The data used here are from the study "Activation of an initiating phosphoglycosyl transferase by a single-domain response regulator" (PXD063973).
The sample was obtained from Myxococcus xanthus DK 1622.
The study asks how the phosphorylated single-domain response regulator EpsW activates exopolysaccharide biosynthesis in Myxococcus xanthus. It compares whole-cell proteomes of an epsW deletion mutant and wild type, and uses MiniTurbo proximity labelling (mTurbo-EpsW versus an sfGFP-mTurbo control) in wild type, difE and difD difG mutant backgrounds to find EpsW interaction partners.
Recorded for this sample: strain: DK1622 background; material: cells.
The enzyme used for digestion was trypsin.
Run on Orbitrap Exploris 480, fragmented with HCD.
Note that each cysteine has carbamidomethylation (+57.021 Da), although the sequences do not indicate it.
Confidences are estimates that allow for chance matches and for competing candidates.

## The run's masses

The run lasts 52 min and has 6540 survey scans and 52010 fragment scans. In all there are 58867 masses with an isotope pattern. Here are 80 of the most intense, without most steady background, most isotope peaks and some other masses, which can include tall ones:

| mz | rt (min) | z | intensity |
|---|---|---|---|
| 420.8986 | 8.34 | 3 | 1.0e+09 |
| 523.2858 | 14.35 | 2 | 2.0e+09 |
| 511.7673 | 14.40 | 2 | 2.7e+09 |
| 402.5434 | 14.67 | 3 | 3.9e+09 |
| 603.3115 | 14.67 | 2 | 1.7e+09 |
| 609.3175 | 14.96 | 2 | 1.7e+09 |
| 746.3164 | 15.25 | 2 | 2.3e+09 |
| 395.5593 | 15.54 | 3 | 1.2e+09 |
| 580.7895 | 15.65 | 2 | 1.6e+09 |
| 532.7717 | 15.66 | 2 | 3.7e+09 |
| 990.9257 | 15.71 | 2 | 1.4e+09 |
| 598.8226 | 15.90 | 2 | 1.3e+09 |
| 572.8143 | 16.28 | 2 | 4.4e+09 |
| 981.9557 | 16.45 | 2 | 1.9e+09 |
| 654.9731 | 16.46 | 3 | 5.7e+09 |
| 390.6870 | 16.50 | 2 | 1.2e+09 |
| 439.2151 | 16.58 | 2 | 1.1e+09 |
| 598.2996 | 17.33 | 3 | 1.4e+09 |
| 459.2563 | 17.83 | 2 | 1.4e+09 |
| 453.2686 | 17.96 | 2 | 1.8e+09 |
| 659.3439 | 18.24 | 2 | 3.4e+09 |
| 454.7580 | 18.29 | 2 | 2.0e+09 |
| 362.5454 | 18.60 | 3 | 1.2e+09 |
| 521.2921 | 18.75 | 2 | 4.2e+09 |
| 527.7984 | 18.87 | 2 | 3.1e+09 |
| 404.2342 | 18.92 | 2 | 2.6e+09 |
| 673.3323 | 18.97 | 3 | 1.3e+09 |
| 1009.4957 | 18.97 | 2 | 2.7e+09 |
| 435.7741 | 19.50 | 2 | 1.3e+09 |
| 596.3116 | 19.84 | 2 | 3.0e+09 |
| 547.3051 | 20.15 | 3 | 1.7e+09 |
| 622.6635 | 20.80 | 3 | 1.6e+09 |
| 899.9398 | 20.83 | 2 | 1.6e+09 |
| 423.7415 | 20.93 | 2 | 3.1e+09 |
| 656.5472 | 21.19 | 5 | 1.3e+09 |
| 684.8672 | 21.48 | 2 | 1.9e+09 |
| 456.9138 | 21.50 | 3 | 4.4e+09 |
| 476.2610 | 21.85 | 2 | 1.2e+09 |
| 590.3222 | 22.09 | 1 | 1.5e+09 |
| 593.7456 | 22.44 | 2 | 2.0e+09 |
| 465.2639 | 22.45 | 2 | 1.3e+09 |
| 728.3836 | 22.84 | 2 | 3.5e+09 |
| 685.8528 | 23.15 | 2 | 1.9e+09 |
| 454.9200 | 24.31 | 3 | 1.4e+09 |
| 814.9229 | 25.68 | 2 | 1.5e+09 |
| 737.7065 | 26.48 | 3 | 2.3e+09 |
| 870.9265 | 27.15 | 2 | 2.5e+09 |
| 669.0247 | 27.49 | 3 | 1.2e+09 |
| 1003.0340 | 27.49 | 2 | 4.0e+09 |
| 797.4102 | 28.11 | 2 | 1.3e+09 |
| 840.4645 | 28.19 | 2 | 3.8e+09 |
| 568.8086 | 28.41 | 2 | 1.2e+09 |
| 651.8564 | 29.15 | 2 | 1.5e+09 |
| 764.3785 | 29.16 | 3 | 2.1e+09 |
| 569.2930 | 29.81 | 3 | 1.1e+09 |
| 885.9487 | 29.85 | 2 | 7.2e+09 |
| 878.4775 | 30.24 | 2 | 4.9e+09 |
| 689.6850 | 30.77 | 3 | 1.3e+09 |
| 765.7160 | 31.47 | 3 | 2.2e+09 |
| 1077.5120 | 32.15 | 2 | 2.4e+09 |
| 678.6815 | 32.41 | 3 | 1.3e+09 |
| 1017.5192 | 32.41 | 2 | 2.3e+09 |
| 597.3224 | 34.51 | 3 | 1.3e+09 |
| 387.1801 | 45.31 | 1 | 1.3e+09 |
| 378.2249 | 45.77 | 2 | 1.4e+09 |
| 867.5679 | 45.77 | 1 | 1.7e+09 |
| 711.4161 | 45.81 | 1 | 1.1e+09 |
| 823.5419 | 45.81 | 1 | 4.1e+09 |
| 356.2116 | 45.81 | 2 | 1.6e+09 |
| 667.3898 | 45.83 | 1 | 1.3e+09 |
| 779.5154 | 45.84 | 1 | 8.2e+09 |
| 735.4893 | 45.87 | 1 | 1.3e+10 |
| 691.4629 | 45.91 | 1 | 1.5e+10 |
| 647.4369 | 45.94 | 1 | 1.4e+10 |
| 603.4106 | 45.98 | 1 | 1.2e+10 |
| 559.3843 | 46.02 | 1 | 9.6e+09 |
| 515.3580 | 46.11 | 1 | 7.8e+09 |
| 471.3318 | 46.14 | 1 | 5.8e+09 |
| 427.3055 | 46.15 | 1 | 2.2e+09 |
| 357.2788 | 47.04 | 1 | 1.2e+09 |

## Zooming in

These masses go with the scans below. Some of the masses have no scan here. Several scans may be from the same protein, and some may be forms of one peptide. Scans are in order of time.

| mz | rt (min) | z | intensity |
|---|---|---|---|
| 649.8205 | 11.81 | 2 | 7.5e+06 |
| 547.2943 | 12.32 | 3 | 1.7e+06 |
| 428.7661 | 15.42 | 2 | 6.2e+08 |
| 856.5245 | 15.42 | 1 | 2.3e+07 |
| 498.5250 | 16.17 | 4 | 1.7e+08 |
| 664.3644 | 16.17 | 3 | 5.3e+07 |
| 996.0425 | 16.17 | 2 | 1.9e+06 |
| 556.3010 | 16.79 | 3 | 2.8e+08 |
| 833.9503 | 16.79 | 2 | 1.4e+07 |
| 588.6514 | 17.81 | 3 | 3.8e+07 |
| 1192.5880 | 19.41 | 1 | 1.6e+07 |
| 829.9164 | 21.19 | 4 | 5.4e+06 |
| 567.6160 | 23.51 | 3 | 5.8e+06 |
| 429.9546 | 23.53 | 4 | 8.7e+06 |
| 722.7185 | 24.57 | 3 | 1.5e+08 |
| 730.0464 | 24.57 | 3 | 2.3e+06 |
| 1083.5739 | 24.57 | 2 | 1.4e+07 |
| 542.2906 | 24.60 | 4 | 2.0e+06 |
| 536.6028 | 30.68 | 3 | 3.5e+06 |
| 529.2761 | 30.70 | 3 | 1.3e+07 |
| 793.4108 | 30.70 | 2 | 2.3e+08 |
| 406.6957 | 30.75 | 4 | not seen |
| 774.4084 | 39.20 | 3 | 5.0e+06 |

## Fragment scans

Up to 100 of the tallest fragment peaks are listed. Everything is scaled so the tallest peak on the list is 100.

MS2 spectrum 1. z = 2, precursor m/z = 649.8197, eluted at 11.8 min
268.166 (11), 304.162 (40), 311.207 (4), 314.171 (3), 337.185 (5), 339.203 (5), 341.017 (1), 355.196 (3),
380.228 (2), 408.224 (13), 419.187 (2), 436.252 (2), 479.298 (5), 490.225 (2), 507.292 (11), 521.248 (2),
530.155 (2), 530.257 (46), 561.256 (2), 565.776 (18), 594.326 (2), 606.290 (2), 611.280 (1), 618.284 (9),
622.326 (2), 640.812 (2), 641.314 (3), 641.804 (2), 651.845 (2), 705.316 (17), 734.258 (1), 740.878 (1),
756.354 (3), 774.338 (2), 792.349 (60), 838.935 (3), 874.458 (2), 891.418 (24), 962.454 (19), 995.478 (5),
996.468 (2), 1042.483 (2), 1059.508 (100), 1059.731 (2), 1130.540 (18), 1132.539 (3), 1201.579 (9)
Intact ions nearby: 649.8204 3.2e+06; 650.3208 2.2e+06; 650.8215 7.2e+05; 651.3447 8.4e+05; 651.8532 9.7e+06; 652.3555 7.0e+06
Candidate sequences:
- PAAPAVSSGAADER	0.99
Protein: Dihydrolipoamide acetyltransferase component of pyruvate dehydrogenase complex (MXAN_4217, Q1D4N1)
Assigned peaks:
- y2, 304.16
- y3, 419.19
- y4, 490.23
- y6, 618.28
- y7, 705.32
- y8, 792.35
- y9, 891.42
- y10, 962.45
- y11, 1059.51
- y11^2+, 530.26
- y12, 1130.54
- y12^2+, 565.78
- y13, 1201.58
- b4, 337.19
- b5, 408.22
- b6, 507.29
- b7, 594.33
- b12, 995.48
- y8-18, 774.34
- y11-17, 1042.48
- y11-18^2+, 521.25
- a5, 380.23
- a6, 479.30
- precursor-18^2+, 640.81
- PAV internal, 268.17
- APAV internal, 339.20
- PAVS internal, 355.20
- precursor-18^2+ isotope, 641.31

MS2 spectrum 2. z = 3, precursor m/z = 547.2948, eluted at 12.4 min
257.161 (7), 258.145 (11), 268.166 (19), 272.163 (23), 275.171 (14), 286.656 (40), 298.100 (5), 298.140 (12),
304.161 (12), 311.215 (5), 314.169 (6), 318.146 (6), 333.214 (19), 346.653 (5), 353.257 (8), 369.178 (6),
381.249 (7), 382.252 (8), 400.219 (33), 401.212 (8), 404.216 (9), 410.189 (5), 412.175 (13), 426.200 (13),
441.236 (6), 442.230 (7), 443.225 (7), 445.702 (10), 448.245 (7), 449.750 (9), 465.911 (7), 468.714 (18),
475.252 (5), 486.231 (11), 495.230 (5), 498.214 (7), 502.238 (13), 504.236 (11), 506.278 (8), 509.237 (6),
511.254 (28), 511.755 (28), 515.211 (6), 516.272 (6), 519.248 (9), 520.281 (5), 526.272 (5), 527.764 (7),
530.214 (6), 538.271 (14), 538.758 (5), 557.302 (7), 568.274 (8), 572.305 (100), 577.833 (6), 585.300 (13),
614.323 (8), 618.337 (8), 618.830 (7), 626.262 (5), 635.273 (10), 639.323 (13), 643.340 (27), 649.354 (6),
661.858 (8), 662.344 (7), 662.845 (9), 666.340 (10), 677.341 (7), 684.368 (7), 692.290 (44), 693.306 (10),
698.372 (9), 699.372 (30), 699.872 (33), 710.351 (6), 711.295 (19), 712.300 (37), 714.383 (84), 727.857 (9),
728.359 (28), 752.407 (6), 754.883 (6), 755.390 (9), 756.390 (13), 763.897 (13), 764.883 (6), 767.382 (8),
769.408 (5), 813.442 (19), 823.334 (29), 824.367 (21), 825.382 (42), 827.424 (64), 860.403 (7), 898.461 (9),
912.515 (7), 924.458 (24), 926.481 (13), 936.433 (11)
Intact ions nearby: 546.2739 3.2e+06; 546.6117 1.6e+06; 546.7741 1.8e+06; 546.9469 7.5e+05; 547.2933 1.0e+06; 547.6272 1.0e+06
Candidate sequences:
- LEGGEKNVVAAPAEQK	0.99
Protein: Dihydrolipoamide acetyltransferase component of pyruvate dehydrogenase complex (MXAN_4217, Q1D4N1)
Assigned peaks:
- y2, 275.17
- y3, 404.22
- y4, 475.25
- y5, 572.31
- y5^2+, 286.66
- y6, 643.34
- y7, 714.38
- y8, 813.44
- y9, 912.52
- y11^2+, 577.83
- y14^2+, 699.37
- y15^2+, 763.90
- b6, 614.32
- b7, 728.36
- b8, 827.42
- b9, 926.48
- b13^2+, 618.83
- y2-18, 257.16
- y2-17, 258.15
- y9-17^2+, 448.25
- y13-18^2+, 661.86
- y13-17^2+, 662.34
- y15-18^2+, 754.88
- y15-17^2+, 755.39
- b7-18, 710.35
- b11-17^2+, 526.27
- a3, 272.16
- PAE internal, 298.14
- APAE internal, 369.18
- PAEQ internal, 426.20
- y13-17^2+ isotope, 662.85
- y14^2+ isotope, 699.87

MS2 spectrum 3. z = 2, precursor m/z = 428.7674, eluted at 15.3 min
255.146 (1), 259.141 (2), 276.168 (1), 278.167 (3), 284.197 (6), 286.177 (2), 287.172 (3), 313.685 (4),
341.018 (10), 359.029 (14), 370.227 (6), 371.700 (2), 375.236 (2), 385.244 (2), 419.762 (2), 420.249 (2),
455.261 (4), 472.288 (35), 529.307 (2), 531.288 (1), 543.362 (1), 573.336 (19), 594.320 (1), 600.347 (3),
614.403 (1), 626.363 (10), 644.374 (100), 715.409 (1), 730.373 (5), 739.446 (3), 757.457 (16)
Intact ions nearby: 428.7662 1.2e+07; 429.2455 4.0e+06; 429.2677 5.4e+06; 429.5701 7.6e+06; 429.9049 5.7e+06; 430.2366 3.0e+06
Candidate sequences:
- VLATPVTR	0.99
Protein: Dihydrolipoamide acetyltransferase component of pyruvate dehydrogenase complex (MXAN_4217, Q1D4N1)
Assigned peaks:
- y2, 276.17
- y3, 375.24
- y4, 472.29
- y5, 573.34
- y5^2+, 287.17
- y6, 644.37
- y7, 757.46
- b3, 284.20
- b4, 385.24
- y2-17, 259.14
- y4-17, 455.26
- y5-18^2+, 278.17
- y6-18, 626.36
- y6-18^2+, 313.69
- y7-18, 739.45
- y7-18^2+, 370.23
- precursor-18^2+, 419.76
- precursor-17^2+, 420.25
- LAT internal, 286.18

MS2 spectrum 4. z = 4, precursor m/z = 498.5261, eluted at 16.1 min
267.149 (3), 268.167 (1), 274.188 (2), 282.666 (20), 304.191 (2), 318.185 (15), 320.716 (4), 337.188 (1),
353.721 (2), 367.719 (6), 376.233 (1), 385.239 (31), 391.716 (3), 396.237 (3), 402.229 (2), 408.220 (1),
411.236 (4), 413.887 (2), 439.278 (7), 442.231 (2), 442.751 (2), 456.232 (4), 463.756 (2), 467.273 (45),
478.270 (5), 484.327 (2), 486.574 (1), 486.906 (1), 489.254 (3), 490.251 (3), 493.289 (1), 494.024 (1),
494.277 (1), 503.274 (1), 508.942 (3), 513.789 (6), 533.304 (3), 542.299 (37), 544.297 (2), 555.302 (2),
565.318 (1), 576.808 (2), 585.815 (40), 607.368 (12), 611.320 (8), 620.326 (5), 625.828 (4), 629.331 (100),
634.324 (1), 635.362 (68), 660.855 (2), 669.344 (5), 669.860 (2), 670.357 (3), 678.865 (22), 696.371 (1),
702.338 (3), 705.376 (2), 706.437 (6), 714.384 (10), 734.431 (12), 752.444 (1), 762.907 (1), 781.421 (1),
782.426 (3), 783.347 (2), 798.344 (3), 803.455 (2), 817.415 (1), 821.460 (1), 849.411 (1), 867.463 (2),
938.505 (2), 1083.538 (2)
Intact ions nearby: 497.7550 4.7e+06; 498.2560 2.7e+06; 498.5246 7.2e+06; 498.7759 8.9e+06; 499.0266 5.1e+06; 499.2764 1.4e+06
Candidate sequences:
- ARPAAPAVSSGAADERVPLR	0.99
Protein: Dihydrolipoamide acetyltransferase component of pyruvate dehydrogenase complex (MXAN_4217, Q1D4N1)
Assigned peaks:
- y4, 484.33
- y5^2+, 320.72
- y6^2+, 385.24
- y7^2+, 442.75
- y8^2+, 478.27
- y9^2+, 513.79
- y10^2+, 542.30
- y11^2+, 585.82
- y12^2+, 629.33
- y13^2+, 678.87
- y14^2+, 714.38
- y15^2+, 762.91
- y15^3+, 508.94
- b4, 396.24
- b5, 467.27
- b6^2+, 282.67
- b7, 635.36
- b7^2+, 318.19
- b8, 734.43
- b8^2+, 367.72
- b9, 821.46
- b9^2+, 411.24
- y6-17, 752.44
- y6-18^2+, 376.23
- y7-17, 867.46
- y8-17, 938.51
- y11-18^2+, 576.81
- y12-18^2+, 620.33
- y13-18^2+, 669.86
- y13-17^2+, 670.36
- y14-18^2+, 705.38
- b9-18, 803.46
- b9-18^2+, 402.23
- a5, 439.28
- a7, 607.37
- a8, 706.44
- precursor-18^4+, 494.02
- PAV internal, 268.17
- PAAP internal, 337.19
- PAVSS internal, 442.23
- precursor-18^4+ isotope, 494.28

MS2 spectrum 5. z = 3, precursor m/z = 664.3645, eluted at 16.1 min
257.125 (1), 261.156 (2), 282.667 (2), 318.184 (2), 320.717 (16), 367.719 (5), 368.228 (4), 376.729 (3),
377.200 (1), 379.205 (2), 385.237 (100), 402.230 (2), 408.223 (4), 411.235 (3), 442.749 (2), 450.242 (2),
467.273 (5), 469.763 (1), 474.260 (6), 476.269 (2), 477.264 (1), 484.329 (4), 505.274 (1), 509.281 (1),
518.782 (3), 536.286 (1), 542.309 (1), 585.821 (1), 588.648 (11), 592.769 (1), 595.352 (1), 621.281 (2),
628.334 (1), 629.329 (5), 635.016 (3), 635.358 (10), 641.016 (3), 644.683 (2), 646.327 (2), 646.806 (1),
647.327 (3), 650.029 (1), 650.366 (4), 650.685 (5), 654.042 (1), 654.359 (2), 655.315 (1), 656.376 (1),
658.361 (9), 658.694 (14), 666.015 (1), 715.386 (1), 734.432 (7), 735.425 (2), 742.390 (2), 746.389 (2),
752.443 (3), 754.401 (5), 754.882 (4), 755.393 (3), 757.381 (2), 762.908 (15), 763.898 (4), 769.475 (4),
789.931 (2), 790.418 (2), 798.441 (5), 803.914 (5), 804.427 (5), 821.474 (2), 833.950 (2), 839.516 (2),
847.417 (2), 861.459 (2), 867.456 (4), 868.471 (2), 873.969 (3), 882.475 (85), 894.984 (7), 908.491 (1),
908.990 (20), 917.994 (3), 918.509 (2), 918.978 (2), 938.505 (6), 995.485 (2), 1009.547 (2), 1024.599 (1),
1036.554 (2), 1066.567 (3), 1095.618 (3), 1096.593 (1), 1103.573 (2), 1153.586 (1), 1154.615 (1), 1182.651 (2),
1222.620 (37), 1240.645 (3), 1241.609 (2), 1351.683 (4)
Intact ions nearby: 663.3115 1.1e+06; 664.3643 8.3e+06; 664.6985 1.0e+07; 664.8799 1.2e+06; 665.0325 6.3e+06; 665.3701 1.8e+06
The same neutral mass as scan 4, at another charge and at about the same time. The peaks in common include scan 4's y4, y5^2+, y6^2+, y7^2+, y10^2+, y11^2+, y12^2+ and y15^2+.
Candidate sequences:
- ARPAAPAVSSGAADERVPLR	0.99
Protein: Dihydrolipoamide acetyltransferase component of pyruvate dehydrogenase complex (MXAN_4217, Q1D4N1)
Assigned peaks:
- y4, 484.33
- y5^2+, 320.72
- y6, 769.48
- y6^2+, 385.24
- y7^2+, 442.75
- y10^2+, 542.31
- y11^2+, 585.82
- y12^2+, 629.33
- y15^2+, 762.91
- y16^2+, 798.44
- y17^2+, 833.95
- y18^2+, 882.48
- y18^3+, 588.65
- b5, 467.27
- b6^2+, 282.67
- b7, 635.36
- b7^2+, 318.18
- b8, 734.43
- b8^2+, 367.72
- b9, 821.47
- b9^2+, 411.24
- b10, 908.49
- b12, 1036.55
- b12^2+, 518.78
- b14, 1222.62
- b15, 1351.68
- b17^2+, 803.91
- b19^2+, 908.99
- y3-17, 368.23
- y6-17, 752.44
- y6-17^2+, 376.73
- y7-17, 867.46
- y8-17, 938.51
- y8-17^2+, 469.76
- y9-17, 1009.55
- y9-17^2+, 505.27
- y10-17, 1066.57
- y11-17, 1153.59
- y12-17, 1240.65
- y15-17^2+, 754.40
- y16-17^2+, 789.93
- y18-17^2+, 873.97
- b4-17, 379.21
- b5-17, 450.24
- b9-17, 804.43
- b9-18^2+, 402.23
- b11-18^2+, 474.26
- precursor-18^3+, 658.36
- precursor-17^3+, 658.69
- PAAPA internal, 408.22

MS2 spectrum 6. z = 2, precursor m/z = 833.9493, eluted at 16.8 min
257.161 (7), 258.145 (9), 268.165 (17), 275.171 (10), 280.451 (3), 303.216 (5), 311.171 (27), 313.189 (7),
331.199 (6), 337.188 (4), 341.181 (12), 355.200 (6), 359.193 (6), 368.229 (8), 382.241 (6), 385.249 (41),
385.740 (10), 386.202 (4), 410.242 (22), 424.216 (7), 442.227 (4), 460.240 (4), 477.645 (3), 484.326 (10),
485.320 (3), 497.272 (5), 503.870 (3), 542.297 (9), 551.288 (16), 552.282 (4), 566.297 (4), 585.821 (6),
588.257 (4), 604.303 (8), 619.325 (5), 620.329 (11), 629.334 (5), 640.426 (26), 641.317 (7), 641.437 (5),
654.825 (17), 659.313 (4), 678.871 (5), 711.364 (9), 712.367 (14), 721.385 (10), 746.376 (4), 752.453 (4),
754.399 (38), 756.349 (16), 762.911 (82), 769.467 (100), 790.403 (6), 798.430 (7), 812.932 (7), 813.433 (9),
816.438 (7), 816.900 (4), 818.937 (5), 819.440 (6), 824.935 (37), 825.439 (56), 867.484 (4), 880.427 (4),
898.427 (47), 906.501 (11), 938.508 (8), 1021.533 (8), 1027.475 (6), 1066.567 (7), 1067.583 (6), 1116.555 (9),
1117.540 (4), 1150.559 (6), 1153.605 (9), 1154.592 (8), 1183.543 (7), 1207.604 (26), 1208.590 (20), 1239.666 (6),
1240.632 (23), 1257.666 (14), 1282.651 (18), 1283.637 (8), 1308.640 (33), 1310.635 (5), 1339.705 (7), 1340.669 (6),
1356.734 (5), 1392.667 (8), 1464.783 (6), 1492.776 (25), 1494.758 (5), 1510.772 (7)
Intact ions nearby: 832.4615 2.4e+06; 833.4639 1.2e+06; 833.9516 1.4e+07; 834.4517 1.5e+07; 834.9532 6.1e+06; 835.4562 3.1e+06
Compared with scan 5, this peptide measures about 324.19 Da lighter. The peaks in common include scan 5's y4, y6, y10^2+, y11^2+, y12^2+, y15^2+ and y16^2+. Moved by the same mass: that scan's b7 to 311.17 (b4 here), b8 to 410.24 (b5 here), b12 to 712.37 (b9 here), b14 to 898.43 (b11 here), b15 to 1027.48 (b12 here).
Candidate sequences:
- AAPAVSSGAADERVPLR	0.99
Protein: Dihydrolipoamide acetyltransferase component of pyruvate dehydrogenase complex (MXAN_4217, Q1D4N1)
Assigned peaks:
- y3, 385.25
- y4, 484.33
- y5, 640.43
- y6, 769.47
- y10^2+, 542.30
- y11^2+, 585.82
- y12, 1257.67
- y12^2+, 629.33
- y13, 1356.73
- y13^2+, 678.87
- y15^2+, 762.91
- y16^2+, 798.43
- b4, 311.17
- b5, 410.24
- b6, 497.27
- b8, 641.32
- b9, 712.37
- b11, 898.43
- b12, 1027.48
- b14, 1282.65
- b16, 1492.78
- y3-17, 368.23
- y6-17, 752.45
- y7-17, 867.48
- y8-17, 938.51
- y10-17, 1066.57
- y11-17, 1153.61
- y12-18, 1239.67
- y12-17, 1240.63
- y12-18^2+, 620.33
- y13-17, 1339.71
- y15-17^2+, 754.40
- b7-18, 566.30
- b11-18, 880.43
- a16, 1464.78
- precursor-18^2+, 824.94
- precursor-17^2+, 825.44
- AVS internal, 258.15
- PAV internal, 268.17
- PAVS internal, 355.20
- PAVSS internal, 442.23

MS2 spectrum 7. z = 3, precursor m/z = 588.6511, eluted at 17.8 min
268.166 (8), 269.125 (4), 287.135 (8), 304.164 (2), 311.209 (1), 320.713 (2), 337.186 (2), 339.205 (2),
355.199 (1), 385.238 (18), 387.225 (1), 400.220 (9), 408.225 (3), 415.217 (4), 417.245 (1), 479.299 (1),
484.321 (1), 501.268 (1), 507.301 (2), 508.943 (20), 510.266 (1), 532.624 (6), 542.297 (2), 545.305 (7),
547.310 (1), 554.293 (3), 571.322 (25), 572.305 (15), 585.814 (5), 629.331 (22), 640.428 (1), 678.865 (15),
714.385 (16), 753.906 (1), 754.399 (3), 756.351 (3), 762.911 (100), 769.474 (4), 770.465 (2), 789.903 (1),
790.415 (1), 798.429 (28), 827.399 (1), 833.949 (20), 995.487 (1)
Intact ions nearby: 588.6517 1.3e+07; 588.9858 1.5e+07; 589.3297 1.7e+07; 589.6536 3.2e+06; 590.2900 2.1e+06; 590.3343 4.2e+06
Compared with scan 6, the neutral mass is about 97.05 Da heavier. The peaks in common include scan 6's y5, y6, y10^2+, y11^2+, y12^2+, y13^2+, y15^2+ and y16^2+. Shifted by that mass: scan 6's b4 to 408.23 (b5 here), b11 to 995.49 (b12 here).
Candidate sequences:
- PAAPAVSSGAADERVPLR	0.99
Protein: Dihydrolipoamide acetyltransferase component of pyruvate dehydrogenase complex (MXAN_4217, Q1D4N1)
Assigned peaks:
- y4, 484.32
- y5, 640.43
- y5^2+, 320.71
- y6, 769.47
- y6^2+, 385.24
- y10^2+, 542.30
- y11^2+, 585.81
- y12^2+, 629.33
- y13^2+, 678.87
- y14^2+, 714.39
- y15^2+, 762.91
- y15^3+, 508.94
- y16^2+, 798.43
- y16^3+, 532.62
- y17^2+, 833.95
- b4, 337.19
- b5, 408.23
- b12, 995.49
- y15-18^2+, 753.91
- y15-17^2+, 754.40
- PAV internal, 268.17
- SGAA internal, 287.14
- APAV internal, 339.21
- PAVS internal, 355.20

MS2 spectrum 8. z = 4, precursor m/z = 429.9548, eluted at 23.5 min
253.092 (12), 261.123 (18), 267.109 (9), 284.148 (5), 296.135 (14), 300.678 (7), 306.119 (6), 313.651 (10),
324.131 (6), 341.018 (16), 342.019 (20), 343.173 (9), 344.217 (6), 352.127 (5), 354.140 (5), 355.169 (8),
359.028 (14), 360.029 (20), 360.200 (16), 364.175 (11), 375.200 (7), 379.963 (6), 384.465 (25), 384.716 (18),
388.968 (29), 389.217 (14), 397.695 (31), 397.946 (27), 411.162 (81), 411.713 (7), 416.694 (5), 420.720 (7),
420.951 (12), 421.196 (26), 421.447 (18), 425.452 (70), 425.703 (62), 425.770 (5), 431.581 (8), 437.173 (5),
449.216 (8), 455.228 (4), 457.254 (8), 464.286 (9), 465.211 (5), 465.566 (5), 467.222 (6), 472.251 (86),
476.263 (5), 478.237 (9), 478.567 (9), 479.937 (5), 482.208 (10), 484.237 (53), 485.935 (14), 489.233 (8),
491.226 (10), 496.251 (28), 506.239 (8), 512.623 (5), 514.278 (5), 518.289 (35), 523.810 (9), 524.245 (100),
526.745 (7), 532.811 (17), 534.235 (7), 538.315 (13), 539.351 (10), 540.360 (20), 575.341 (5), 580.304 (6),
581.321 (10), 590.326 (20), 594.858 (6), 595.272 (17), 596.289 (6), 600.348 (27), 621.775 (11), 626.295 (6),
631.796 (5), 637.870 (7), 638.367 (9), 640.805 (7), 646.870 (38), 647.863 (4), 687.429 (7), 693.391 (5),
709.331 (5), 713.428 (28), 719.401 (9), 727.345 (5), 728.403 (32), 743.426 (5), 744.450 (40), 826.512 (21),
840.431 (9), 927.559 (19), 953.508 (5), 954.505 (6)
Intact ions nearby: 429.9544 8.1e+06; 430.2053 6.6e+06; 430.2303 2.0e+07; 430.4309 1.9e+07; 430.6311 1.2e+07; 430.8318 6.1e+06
Candidate sequences:
- EHGLDLASIAGTGPQGR plus a calcium ion in place of two protons (+37.947 Da), site not determined	0.35
Protein: Dihydrolipoamide acetyltransferase component of pyruvate dehydrogenase complex (MXAN_4217, Q1D4N1), if the peptide is right
Assigned peaks:
- y3, 360.20
- y4, 457.25
- y5, 514.28
- y10^2+, 472.25
- y13^2+, 640.81
- y16^4+, 397.70
- b2, 267.11
- b3, 324.13
- y3-17, 343.17
- y13-18^2+, 631.80
- b3-18, 306.12
- b13-18^2+, 621.78
- a3, 296.14
- precursor-18^4+, 425.45
- precursor-17^4+, 425.70
- y16^4+ isotope, 397.95

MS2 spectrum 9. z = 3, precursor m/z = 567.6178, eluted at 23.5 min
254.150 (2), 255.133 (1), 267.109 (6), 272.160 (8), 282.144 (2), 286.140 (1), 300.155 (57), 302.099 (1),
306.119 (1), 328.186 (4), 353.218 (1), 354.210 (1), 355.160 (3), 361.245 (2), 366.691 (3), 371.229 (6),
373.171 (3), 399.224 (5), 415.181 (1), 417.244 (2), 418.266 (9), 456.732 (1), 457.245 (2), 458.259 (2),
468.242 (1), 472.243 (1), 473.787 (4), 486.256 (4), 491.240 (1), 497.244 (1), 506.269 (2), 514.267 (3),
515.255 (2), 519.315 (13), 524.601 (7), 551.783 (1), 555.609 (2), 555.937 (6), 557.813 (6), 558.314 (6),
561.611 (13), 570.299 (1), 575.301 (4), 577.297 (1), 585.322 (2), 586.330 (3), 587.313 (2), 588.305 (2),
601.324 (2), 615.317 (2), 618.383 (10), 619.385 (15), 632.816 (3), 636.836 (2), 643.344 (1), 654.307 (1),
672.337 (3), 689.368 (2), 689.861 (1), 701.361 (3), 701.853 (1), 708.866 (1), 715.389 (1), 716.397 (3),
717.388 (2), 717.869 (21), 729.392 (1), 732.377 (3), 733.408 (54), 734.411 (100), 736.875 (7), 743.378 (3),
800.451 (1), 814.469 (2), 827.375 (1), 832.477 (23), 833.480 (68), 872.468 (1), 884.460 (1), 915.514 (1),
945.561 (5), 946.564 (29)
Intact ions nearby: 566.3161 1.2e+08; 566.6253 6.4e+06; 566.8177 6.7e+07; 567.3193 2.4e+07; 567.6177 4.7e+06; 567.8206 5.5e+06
Candidate sequences:
- EHGLDLASIAGTGPQGR and a sodium ion in place of a proton (+21.982 Da), position not fixed by the fragments	0.30
Protein: Dihydrolipoamide acetyltransferase component of pyruvate dehydrogenase complex (MXAN_4217, Q1D4N1), if the peptide is right
Assigned peaks:
- y4, 457.25
- y5, 514.27
- y6, 615.32
- y7, 672.34
- y8, 743.38
- y10^2+, 472.24
- y13^2+, 632.82
- y14^2+, 689.37
- y15^2+, 717.87
- y16^3+, 524.60
- b2, 267.11
- b10^2+, 515.26
- y5-17, 497.24
- y15-18^2+, 708.87
- b3-18, 306.12
- b8-18, 827.38
- precursor-18^3+, 561.61

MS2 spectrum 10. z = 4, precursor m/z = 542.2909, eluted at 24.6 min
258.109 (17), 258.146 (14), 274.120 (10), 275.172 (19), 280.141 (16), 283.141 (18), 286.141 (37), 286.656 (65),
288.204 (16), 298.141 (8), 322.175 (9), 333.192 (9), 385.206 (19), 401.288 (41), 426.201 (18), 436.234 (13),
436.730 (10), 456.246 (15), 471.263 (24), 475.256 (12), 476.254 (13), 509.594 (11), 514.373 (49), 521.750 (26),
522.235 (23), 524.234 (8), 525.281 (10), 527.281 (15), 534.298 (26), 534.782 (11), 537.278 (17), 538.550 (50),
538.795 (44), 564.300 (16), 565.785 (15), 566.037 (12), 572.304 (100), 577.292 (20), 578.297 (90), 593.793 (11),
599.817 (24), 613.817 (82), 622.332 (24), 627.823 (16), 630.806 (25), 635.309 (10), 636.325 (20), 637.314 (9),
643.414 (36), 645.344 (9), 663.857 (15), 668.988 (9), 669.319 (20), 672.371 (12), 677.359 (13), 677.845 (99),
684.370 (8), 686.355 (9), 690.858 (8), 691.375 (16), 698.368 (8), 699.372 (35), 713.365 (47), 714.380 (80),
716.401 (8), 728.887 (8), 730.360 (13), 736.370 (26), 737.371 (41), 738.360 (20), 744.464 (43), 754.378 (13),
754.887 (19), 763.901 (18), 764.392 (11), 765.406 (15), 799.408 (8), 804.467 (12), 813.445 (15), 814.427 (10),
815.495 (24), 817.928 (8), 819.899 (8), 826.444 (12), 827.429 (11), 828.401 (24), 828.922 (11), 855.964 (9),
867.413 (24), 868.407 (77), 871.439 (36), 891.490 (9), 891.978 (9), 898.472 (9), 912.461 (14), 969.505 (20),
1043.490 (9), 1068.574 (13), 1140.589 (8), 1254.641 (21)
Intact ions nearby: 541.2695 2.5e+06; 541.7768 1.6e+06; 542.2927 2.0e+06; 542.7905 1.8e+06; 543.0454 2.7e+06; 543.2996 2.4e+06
Against scan 2, this peptide measures about 526.27 Da heavier. Recurring here: that scan's y2, y4, y5, y5^2+, y7, y8, y14^2+ and y15^2+. Moved by the same mass: that scan's b6 to 1140.59 (b12 here), b7 to 1254.64 (b13 here).
Candidate sequences:
- ADVVAALEGGEKNVVAAPAEQK	0.99
Protein: Dihydrolipoamide acetyltransferase component of pyruvate dehydrogenase complex (MXAN_4217, Q1D4N1)
Assigned peaks:
- y2, 275.17
- y4, 475.26
- y5, 572.30
- y5^2+, 286.66
- y6^2+, 322.18
- y7, 714.38
- y8, 813.45
- y14^2+, 699.37
- y15^2+, 763.90
- y15^3+, 509.59
- y17^2+, 855.96
- y18^2+, 891.49
- b3, 286.14
- b4, 385.21
- b5, 456.25
- b6, 527.28
- b9, 826.44
- b12, 1140.59
- b13, 1254.64
- b13^2+, 627.82
- b14^2+, 677.36
- y14-17^2+, 690.86
- y15-18^2+, 754.89
- a3, 258.15
- PAE internal, 298.14
- PAEQ internal, 426.20

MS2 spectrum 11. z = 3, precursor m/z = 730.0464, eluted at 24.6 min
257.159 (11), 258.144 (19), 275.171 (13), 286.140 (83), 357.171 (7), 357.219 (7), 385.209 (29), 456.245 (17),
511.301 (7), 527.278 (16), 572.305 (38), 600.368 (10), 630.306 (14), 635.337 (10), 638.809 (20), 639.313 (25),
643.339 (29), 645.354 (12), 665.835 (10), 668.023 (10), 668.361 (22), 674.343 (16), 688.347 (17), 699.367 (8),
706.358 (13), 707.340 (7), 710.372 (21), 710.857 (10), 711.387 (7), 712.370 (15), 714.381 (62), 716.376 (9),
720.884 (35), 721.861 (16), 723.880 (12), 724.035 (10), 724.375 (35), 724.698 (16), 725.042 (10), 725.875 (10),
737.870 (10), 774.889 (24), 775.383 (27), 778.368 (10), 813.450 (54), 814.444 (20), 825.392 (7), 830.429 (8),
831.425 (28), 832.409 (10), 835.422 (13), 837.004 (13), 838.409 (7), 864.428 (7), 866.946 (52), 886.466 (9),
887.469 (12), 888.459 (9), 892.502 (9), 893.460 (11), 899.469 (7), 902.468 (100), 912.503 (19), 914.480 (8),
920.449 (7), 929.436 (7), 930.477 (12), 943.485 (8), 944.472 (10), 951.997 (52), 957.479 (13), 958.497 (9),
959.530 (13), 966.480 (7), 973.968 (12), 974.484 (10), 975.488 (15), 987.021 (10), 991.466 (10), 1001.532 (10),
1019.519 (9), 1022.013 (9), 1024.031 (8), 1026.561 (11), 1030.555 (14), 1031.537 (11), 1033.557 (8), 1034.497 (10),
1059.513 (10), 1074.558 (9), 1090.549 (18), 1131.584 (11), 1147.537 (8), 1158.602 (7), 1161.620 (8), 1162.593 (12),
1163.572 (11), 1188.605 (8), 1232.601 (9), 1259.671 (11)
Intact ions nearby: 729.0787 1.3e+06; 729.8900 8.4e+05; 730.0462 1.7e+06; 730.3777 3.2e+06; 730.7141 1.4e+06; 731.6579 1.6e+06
Relative to scan 10, this peptide measures about 21.98 Da heavier. Recurring here: that scan's b3, b4, b5, b6, y2, y5, y7 and y8. Shifted by that mass, divided by the ion's charge: that scan's b12 to 1162.59, b13^2+ to 638.81, b14^2+ to 688.35, y14^2+ to 710.37, y15^2+ to 774.89.
Candidate sequences:
- ADVVAALEGGEKNVVAAPAEQK + a sodium ion in place of a proton (+21.982 Da) (site open)	0.90
Protein: Dihydrolipoamide acetyltransferase component of pyruvate dehydrogenase complex (MXAN_4217, Q1D4N1)
Assigned peaks:
- y2, 275.17
- y5, 572.31
- y6, 643.34
- y7, 714.38
- y8, 813.45
- y9, 912.50
- y10, 1026.56
- y14^2+, 710.37
- y15^2+, 774.89
- y16^2+, 831.43
- y17^2+, 866.95
- y18^2+, 902.47
- y19^2+, 952.00
- y20^2+, 1001.53
- y20^3+, 668.02
- b3, 286.14
- b4, 385.21
- b5, 456.25
- b6, 527.28
- b12, 1162.59
- b13^2+, 638.81
- b14^2+, 688.35
- b15^2+, 737.87
- b20^2+, 957.48
- y2-18, 257.16
- y18-18^2+, 893.46
- y19-17^2+, 943.49
- b13-17^2+, 630.31
- a3, 258.14
- precursor-18^3+, 724.04
- precursor-17^3+, 724.38
- b13^2+ isotope, 639.31
- y20^3+ isotope, 668.36

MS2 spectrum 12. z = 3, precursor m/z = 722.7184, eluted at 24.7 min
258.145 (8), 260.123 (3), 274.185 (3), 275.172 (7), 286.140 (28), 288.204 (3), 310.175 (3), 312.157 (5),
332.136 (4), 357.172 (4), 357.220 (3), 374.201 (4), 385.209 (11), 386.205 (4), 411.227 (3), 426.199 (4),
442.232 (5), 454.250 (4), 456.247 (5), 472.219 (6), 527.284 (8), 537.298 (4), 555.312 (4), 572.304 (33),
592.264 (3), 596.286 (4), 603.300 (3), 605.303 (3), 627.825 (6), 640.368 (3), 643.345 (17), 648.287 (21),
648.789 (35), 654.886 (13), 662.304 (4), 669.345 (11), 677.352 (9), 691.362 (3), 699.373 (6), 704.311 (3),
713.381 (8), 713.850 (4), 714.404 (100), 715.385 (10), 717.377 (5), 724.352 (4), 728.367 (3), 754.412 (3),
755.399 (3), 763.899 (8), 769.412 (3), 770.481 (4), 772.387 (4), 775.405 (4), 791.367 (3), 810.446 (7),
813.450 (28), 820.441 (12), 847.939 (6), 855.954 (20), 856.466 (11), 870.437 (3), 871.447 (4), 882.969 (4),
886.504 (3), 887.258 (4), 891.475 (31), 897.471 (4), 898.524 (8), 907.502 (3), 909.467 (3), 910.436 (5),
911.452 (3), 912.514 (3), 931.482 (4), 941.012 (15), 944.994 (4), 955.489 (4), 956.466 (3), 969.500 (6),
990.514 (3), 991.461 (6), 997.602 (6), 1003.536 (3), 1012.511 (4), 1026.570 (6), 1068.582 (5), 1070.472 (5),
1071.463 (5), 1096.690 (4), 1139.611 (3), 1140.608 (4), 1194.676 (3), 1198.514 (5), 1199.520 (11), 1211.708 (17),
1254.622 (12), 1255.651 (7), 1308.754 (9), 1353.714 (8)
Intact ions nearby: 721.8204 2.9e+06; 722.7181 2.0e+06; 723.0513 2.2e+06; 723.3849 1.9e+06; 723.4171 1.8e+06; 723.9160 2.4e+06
Same neutral mass as scan 10, at another charge and at about the same time. Recurring here: scan 10's b14^2+, y2, y5, y8, y14^2+, y15^2+, y17^2+ and y18^2+.
Candidate sequences:
- ADVVAALEGGEKNVVAAPAEQK	0.99
Protein: Dihydrolipoamide acetyltransferase component of pyruvate dehydrogenase complex (MXAN_4217, Q1D4N1)
Assigned peaks:
- y2, 275.17
- y5, 572.30
- y6, 643.35
- y8, 813.45
- y9, 912.51
- y10, 1026.57
- y14^2+, 699.37
- y15^2+, 763.90
- y16^2+, 820.44
- y17^2+, 855.95
- y18^2+, 891.48
- y19^2+, 941.01
- b3, 286.14
- b4, 385.21
- b5, 456.25
- b6, 527.28
- b7, 640.37
- b8, 769.41
- b11, 1012.51
- b12, 1140.61
- b13, 1254.62
- b13^2+, 627.83
- b14, 1353.71
- b14^2+, 677.35
- y3-18, 386.21
- y18-17^2+, 882.97
- a3, 258.15
- PAEQ internal, 426.20

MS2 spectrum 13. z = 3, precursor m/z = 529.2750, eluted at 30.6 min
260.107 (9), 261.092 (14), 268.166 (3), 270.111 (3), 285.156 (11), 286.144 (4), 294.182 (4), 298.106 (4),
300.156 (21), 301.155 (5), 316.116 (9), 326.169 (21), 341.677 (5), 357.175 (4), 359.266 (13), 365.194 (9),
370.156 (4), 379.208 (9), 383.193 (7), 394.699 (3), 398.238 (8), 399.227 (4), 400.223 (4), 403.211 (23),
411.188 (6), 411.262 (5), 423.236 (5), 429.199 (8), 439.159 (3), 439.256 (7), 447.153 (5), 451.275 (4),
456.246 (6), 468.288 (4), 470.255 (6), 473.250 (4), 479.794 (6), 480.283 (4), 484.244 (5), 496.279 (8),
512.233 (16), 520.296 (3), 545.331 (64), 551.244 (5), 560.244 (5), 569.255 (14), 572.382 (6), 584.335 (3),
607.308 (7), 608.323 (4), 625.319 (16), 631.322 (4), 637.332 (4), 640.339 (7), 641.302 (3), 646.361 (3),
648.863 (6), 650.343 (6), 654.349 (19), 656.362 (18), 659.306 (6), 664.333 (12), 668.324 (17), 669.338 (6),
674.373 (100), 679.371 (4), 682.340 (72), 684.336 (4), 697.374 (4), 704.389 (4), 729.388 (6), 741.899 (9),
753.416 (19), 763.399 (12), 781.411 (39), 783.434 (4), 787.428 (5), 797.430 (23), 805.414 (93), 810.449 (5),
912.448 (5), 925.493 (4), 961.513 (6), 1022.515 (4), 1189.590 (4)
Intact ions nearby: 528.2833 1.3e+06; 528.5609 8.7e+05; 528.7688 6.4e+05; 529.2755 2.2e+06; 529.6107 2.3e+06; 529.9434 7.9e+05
Candidate sequences:
- LPDLGEGVMEGELVK	0.95
Protein: Dihydrolipoamide acetyltransferase component of pyruvate dehydrogenase complex (MXAN_4217, Q1D4N1)
Assigned peaks:
- y3, 359.27
- y5, 545.33
- y6, 674.37
- y7, 805.41
- y7^2+, 403.21
- y9, 961.51
- b3, 326.17
- b4, 439.26
- b5, 496.28
- b6, 625.32
- b7, 682.34
- b8, 781.41
- b9, 912.45
- y6-18, 656.36
- y7-17^2+, 394.70
- b6-18, 607.31
- b7-18, 664.33
- b8-18, 763.40
- a4, 411.26
- a7, 654.35
- a8, 753.42
- ME internal, 261.09
- EGE-18 internal, 298.11
- LGE internal, 300.16
- EGE internal, 316.12
- LGEG internal, 357.18
- PDLG internal, 383.19
- GELV internal, 399.23
- EGEL internal, 429.20
- MEGE internal, 447.15
- PDLGE internal, 512.23
- PDLGEG internal, 569.26

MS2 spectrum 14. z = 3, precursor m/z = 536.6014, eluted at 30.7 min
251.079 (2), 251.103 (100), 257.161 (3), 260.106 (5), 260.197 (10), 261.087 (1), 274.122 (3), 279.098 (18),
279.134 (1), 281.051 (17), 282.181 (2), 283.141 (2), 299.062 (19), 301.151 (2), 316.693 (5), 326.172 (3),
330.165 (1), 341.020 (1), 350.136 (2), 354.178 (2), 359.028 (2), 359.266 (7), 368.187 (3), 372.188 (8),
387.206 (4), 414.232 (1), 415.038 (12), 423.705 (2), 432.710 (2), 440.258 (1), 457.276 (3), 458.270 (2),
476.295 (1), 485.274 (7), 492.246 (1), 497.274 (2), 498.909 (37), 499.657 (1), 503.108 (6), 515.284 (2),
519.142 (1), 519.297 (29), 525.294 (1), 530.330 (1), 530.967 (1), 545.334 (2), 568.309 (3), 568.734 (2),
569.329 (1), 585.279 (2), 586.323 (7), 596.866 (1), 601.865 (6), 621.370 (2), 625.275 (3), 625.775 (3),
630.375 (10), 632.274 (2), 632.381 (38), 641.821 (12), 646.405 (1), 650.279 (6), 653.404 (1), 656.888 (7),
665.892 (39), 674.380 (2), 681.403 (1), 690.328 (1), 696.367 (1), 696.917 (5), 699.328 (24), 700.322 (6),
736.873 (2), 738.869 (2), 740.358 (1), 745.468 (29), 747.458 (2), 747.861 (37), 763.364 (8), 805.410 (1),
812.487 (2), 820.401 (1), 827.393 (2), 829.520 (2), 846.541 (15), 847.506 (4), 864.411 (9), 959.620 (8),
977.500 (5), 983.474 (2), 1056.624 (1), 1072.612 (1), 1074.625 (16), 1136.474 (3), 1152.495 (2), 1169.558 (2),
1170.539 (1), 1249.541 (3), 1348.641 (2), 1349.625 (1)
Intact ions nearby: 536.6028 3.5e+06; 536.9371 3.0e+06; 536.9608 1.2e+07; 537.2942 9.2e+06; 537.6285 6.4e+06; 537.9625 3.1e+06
Candidate sequences:
- LPDLGEGVMEGELVK, carrying a sodium ion in place of a proton (+21.982 Da) at an undetermined site	0.40
Protein: Dihydrolipoamide acetyltransferase component of pyruvate dehydrogenase complex (MXAN_4217, Q1D4N1), if the peptide is right
Assigned peaks:
- y3, 359.27
- y5, 545.33
- y7, 827.39
- y9^2+, 492.25
- y11, 1169.56
- y11^2+, 585.28
- y12^2+, 641.82
- y13^2+, 699.33
- y14^2+, 747.86
- y14^3+, 498.91
- b3, 326.17
- b12, 1249.54
- y13-18^2+, 690.33

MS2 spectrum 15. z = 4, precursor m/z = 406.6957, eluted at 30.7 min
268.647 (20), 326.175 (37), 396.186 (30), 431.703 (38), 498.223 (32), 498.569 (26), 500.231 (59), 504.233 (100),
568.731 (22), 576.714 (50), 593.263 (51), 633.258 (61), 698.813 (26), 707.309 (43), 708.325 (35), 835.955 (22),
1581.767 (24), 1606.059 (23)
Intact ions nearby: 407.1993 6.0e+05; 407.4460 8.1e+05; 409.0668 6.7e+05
Candidate sequences: none found

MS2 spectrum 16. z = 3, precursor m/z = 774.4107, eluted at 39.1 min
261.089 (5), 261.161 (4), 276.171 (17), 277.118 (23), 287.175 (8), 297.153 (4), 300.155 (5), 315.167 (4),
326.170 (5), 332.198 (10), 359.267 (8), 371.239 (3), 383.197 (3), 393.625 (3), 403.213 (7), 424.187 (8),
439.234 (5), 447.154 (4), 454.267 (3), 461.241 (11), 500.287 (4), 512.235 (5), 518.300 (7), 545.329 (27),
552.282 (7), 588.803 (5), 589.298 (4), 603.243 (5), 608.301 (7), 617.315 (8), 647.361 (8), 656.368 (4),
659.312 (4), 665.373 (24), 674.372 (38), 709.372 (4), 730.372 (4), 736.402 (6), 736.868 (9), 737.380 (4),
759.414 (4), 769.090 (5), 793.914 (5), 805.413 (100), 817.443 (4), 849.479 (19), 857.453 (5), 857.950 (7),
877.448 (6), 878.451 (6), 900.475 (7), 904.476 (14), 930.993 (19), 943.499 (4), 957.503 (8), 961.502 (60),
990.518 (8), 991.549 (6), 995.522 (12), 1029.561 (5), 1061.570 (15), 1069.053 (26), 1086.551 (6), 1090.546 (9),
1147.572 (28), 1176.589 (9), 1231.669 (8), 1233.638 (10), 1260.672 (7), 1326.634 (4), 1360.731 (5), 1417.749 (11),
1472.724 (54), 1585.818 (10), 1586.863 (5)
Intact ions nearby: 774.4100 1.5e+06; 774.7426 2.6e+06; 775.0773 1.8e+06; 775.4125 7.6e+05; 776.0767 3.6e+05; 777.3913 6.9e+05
Relative to scan 13, the neutral mass is about 735.41 Da heavier. Shared peaks include scan 13's y3, y5, y6, y7, y7^2+ and y9. Shifted by that mass: scan 13's b3 to 1061.57 (b9 here), b5 to 1231.67 (b11 here), b6 to 1360.73 (b12 here), b7 to 1417.75 (b13 here).
Candidate sequences:
- AIFEFKLPDLGEGVMEGELVK	0.99
Protein: Dihydrolipoamide acetyltransferase component of pyruvate dehydrogenase complex (MXAN_4217, Q1D4N1)
Assigned peaks:
- y3, 359.27
- y5, 545.33
- y6, 674.37
- y7, 805.41
- y7^2+, 403.21
- y8, 904.48
- y9, 961.50
- y10, 1090.55
- y11, 1147.57
- y12, 1260.67
- y14, 1472.72
- y14^2+, 736.87
- y15, 1585.82
- y16^2+, 857.45
- y17^2+, 930.99
- y18^2+, 995.52
- y19^2+, 1069.05
- b3, 332.20
- b4, 461.24
- b5, 608.30
- b6, 736.40
- b7, 849.48
- b9, 1061.57
- b11, 1231.67
- b12, 1360.73
- b13, 1417.75
- b13^2+, 709.37
- y6-18, 656.37
- y9-18, 943.50
- ME internal, 261.09
- IF internal, 261.16
- FK internal, 276.17
- FE internal, 277.12
- LGE internal, 300.16
- LPD internal, 326.17
- FEF internal, 424.19
- MEGE internal, 447.15
- KLPD internal, 454.27
- PDLGE internal, 512.24
- EFKL internal, 518.30
- FEFK internal, 552.28
- y16^2+ isotope, 857.95

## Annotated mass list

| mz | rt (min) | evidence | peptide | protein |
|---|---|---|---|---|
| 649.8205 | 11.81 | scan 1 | PAAPAVSSGAADER | Dihydrolipoamide acetyltransferase component of pyruvate dehydrogenase complex (Q1D4N1) |
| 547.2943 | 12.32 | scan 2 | LEGGEKNVVAAPAEQK | Dihydrolipoamide acetyltransferase component of pyruvate dehydrogenase complex (Q1D4N1) |
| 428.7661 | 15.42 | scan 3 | VLATPVTR | Dihydrolipoamide acetyltransferase component of pyruvate dehydrogenase complex (Q1D4N1) |
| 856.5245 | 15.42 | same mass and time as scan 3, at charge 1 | VLATPVTR | Dihydrolipoamide acetyltransferase component of pyruvate dehydrogenase complex (Q1D4N1) |
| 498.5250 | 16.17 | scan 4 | ARPAAPAVSSGAADERVPLR | Dihydrolipoamide acetyltransferase component of pyruvate dehydrogenase complex (Q1D4N1) |
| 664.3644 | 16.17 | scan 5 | ARPAAPAVSSGAADERVPLR | Dihydrolipoamide acetyltransferase component of pyruvate dehydrogenase complex (Q1D4N1) |
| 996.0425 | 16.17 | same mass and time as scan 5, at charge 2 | ARPAAPAVSSGAADERVPLR | Dihydrolipoamide acetyltransferase component of pyruvate dehydrogenase complex (Q1D4N1) |
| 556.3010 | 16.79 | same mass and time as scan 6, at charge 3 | AAPAVSSGAADERVPLR | Dihydrolipoamide acetyltransferase component of pyruvate dehydrogenase complex (Q1D4N1) |
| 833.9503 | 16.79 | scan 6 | AAPAVSSGAADERVPLR | Dihydrolipoamide acetyltransferase component of pyruvate dehydrogenase complex (Q1D4N1) |
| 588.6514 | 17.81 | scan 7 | PAAPAVSSGAADERVPLR | Dihydrolipoamide acetyltransferase component of pyruvate dehydrogenase complex (Q1D4N1) |
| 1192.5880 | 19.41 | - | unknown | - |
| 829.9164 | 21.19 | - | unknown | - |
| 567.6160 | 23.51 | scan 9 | EHGLDLASIAGTGPQGR plus a sodium ion in place of a proton (+21.982 Da), site not determined (only a guess) | Dihydrolipoamide acetyltransferase component of pyruvate dehydrogenase complex (Q1D4N1), if the peptide is right |
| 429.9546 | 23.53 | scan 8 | EHGLDLASIAGTGPQGR with a calcium ion in place of two protons (+37.947 Da) (unlocalised) (only a guess) | Dihydrolipoamide acetyltransferase component of pyruvate dehydrogenase complex (Q1D4N1), if the peptide is right |
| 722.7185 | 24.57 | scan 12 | ADVVAALEGGEKNVVAAPAEQK | Dihydrolipoamide acetyltransferase component of pyruvate dehydrogenase complex (Q1D4N1) |
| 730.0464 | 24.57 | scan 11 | ADVVAALEGGEKNVVAAPAEQK, carrying a sodium ion in place of a proton (+21.982 Da) at an undetermined site | Dihydrolipoamide acetyltransferase component of pyruvate dehydrogenase complex (Q1D4N1) |
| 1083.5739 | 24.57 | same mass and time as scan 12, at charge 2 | ADVVAALEGGEKNVVAAPAEQK | Dihydrolipoamide acetyltransferase component of pyruvate dehydrogenase complex (Q1D4N1) |
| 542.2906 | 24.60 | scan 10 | ADVVAALEGGEKNVVAAPAEQK | Dihydrolipoamide acetyltransferase component of pyruvate dehydrogenase complex (Q1D4N1) |
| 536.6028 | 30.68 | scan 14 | LPDLGEGVMEGELVK with a sodium ion in place of a proton (+21.982 Da) (unlocalised) (only a guess) | Dihydrolipoamide acetyltransferase component of pyruvate dehydrogenase complex (Q1D4N1), if the peptide is right |
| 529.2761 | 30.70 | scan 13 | LPDLGEGVMEGELVK | Dihydrolipoamide acetyltransferase component of pyruvate dehydrogenase complex (Q1D4N1) |
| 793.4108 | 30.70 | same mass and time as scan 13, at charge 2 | LPDLGEGVMEGELVK | Dihydrolipoamide acetyltransferase component of pyruvate dehydrogenase complex (Q1D4N1) |
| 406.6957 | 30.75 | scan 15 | unknown | - |
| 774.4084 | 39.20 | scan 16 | AIFEFKLPDLGEGVMEGELVK | Dihydrolipoamide acetyltransferase component of pyruvate dehydrogenase complex (Q1D4N1) |

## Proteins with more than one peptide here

- Scans 1, 2, 3, 4, 5, 6, 7, 10, 11, 12, 13 and 16: 9 peptides of Dihydrolipoamide acetyltransferase component of pyruvate dehydrogenase complex (MXAN_4217, Q1D4N1). These scans cover residues 2-22, 116-123 and 148-189 of its 416 residues. Scans 8, 9 and 14 may belong here too.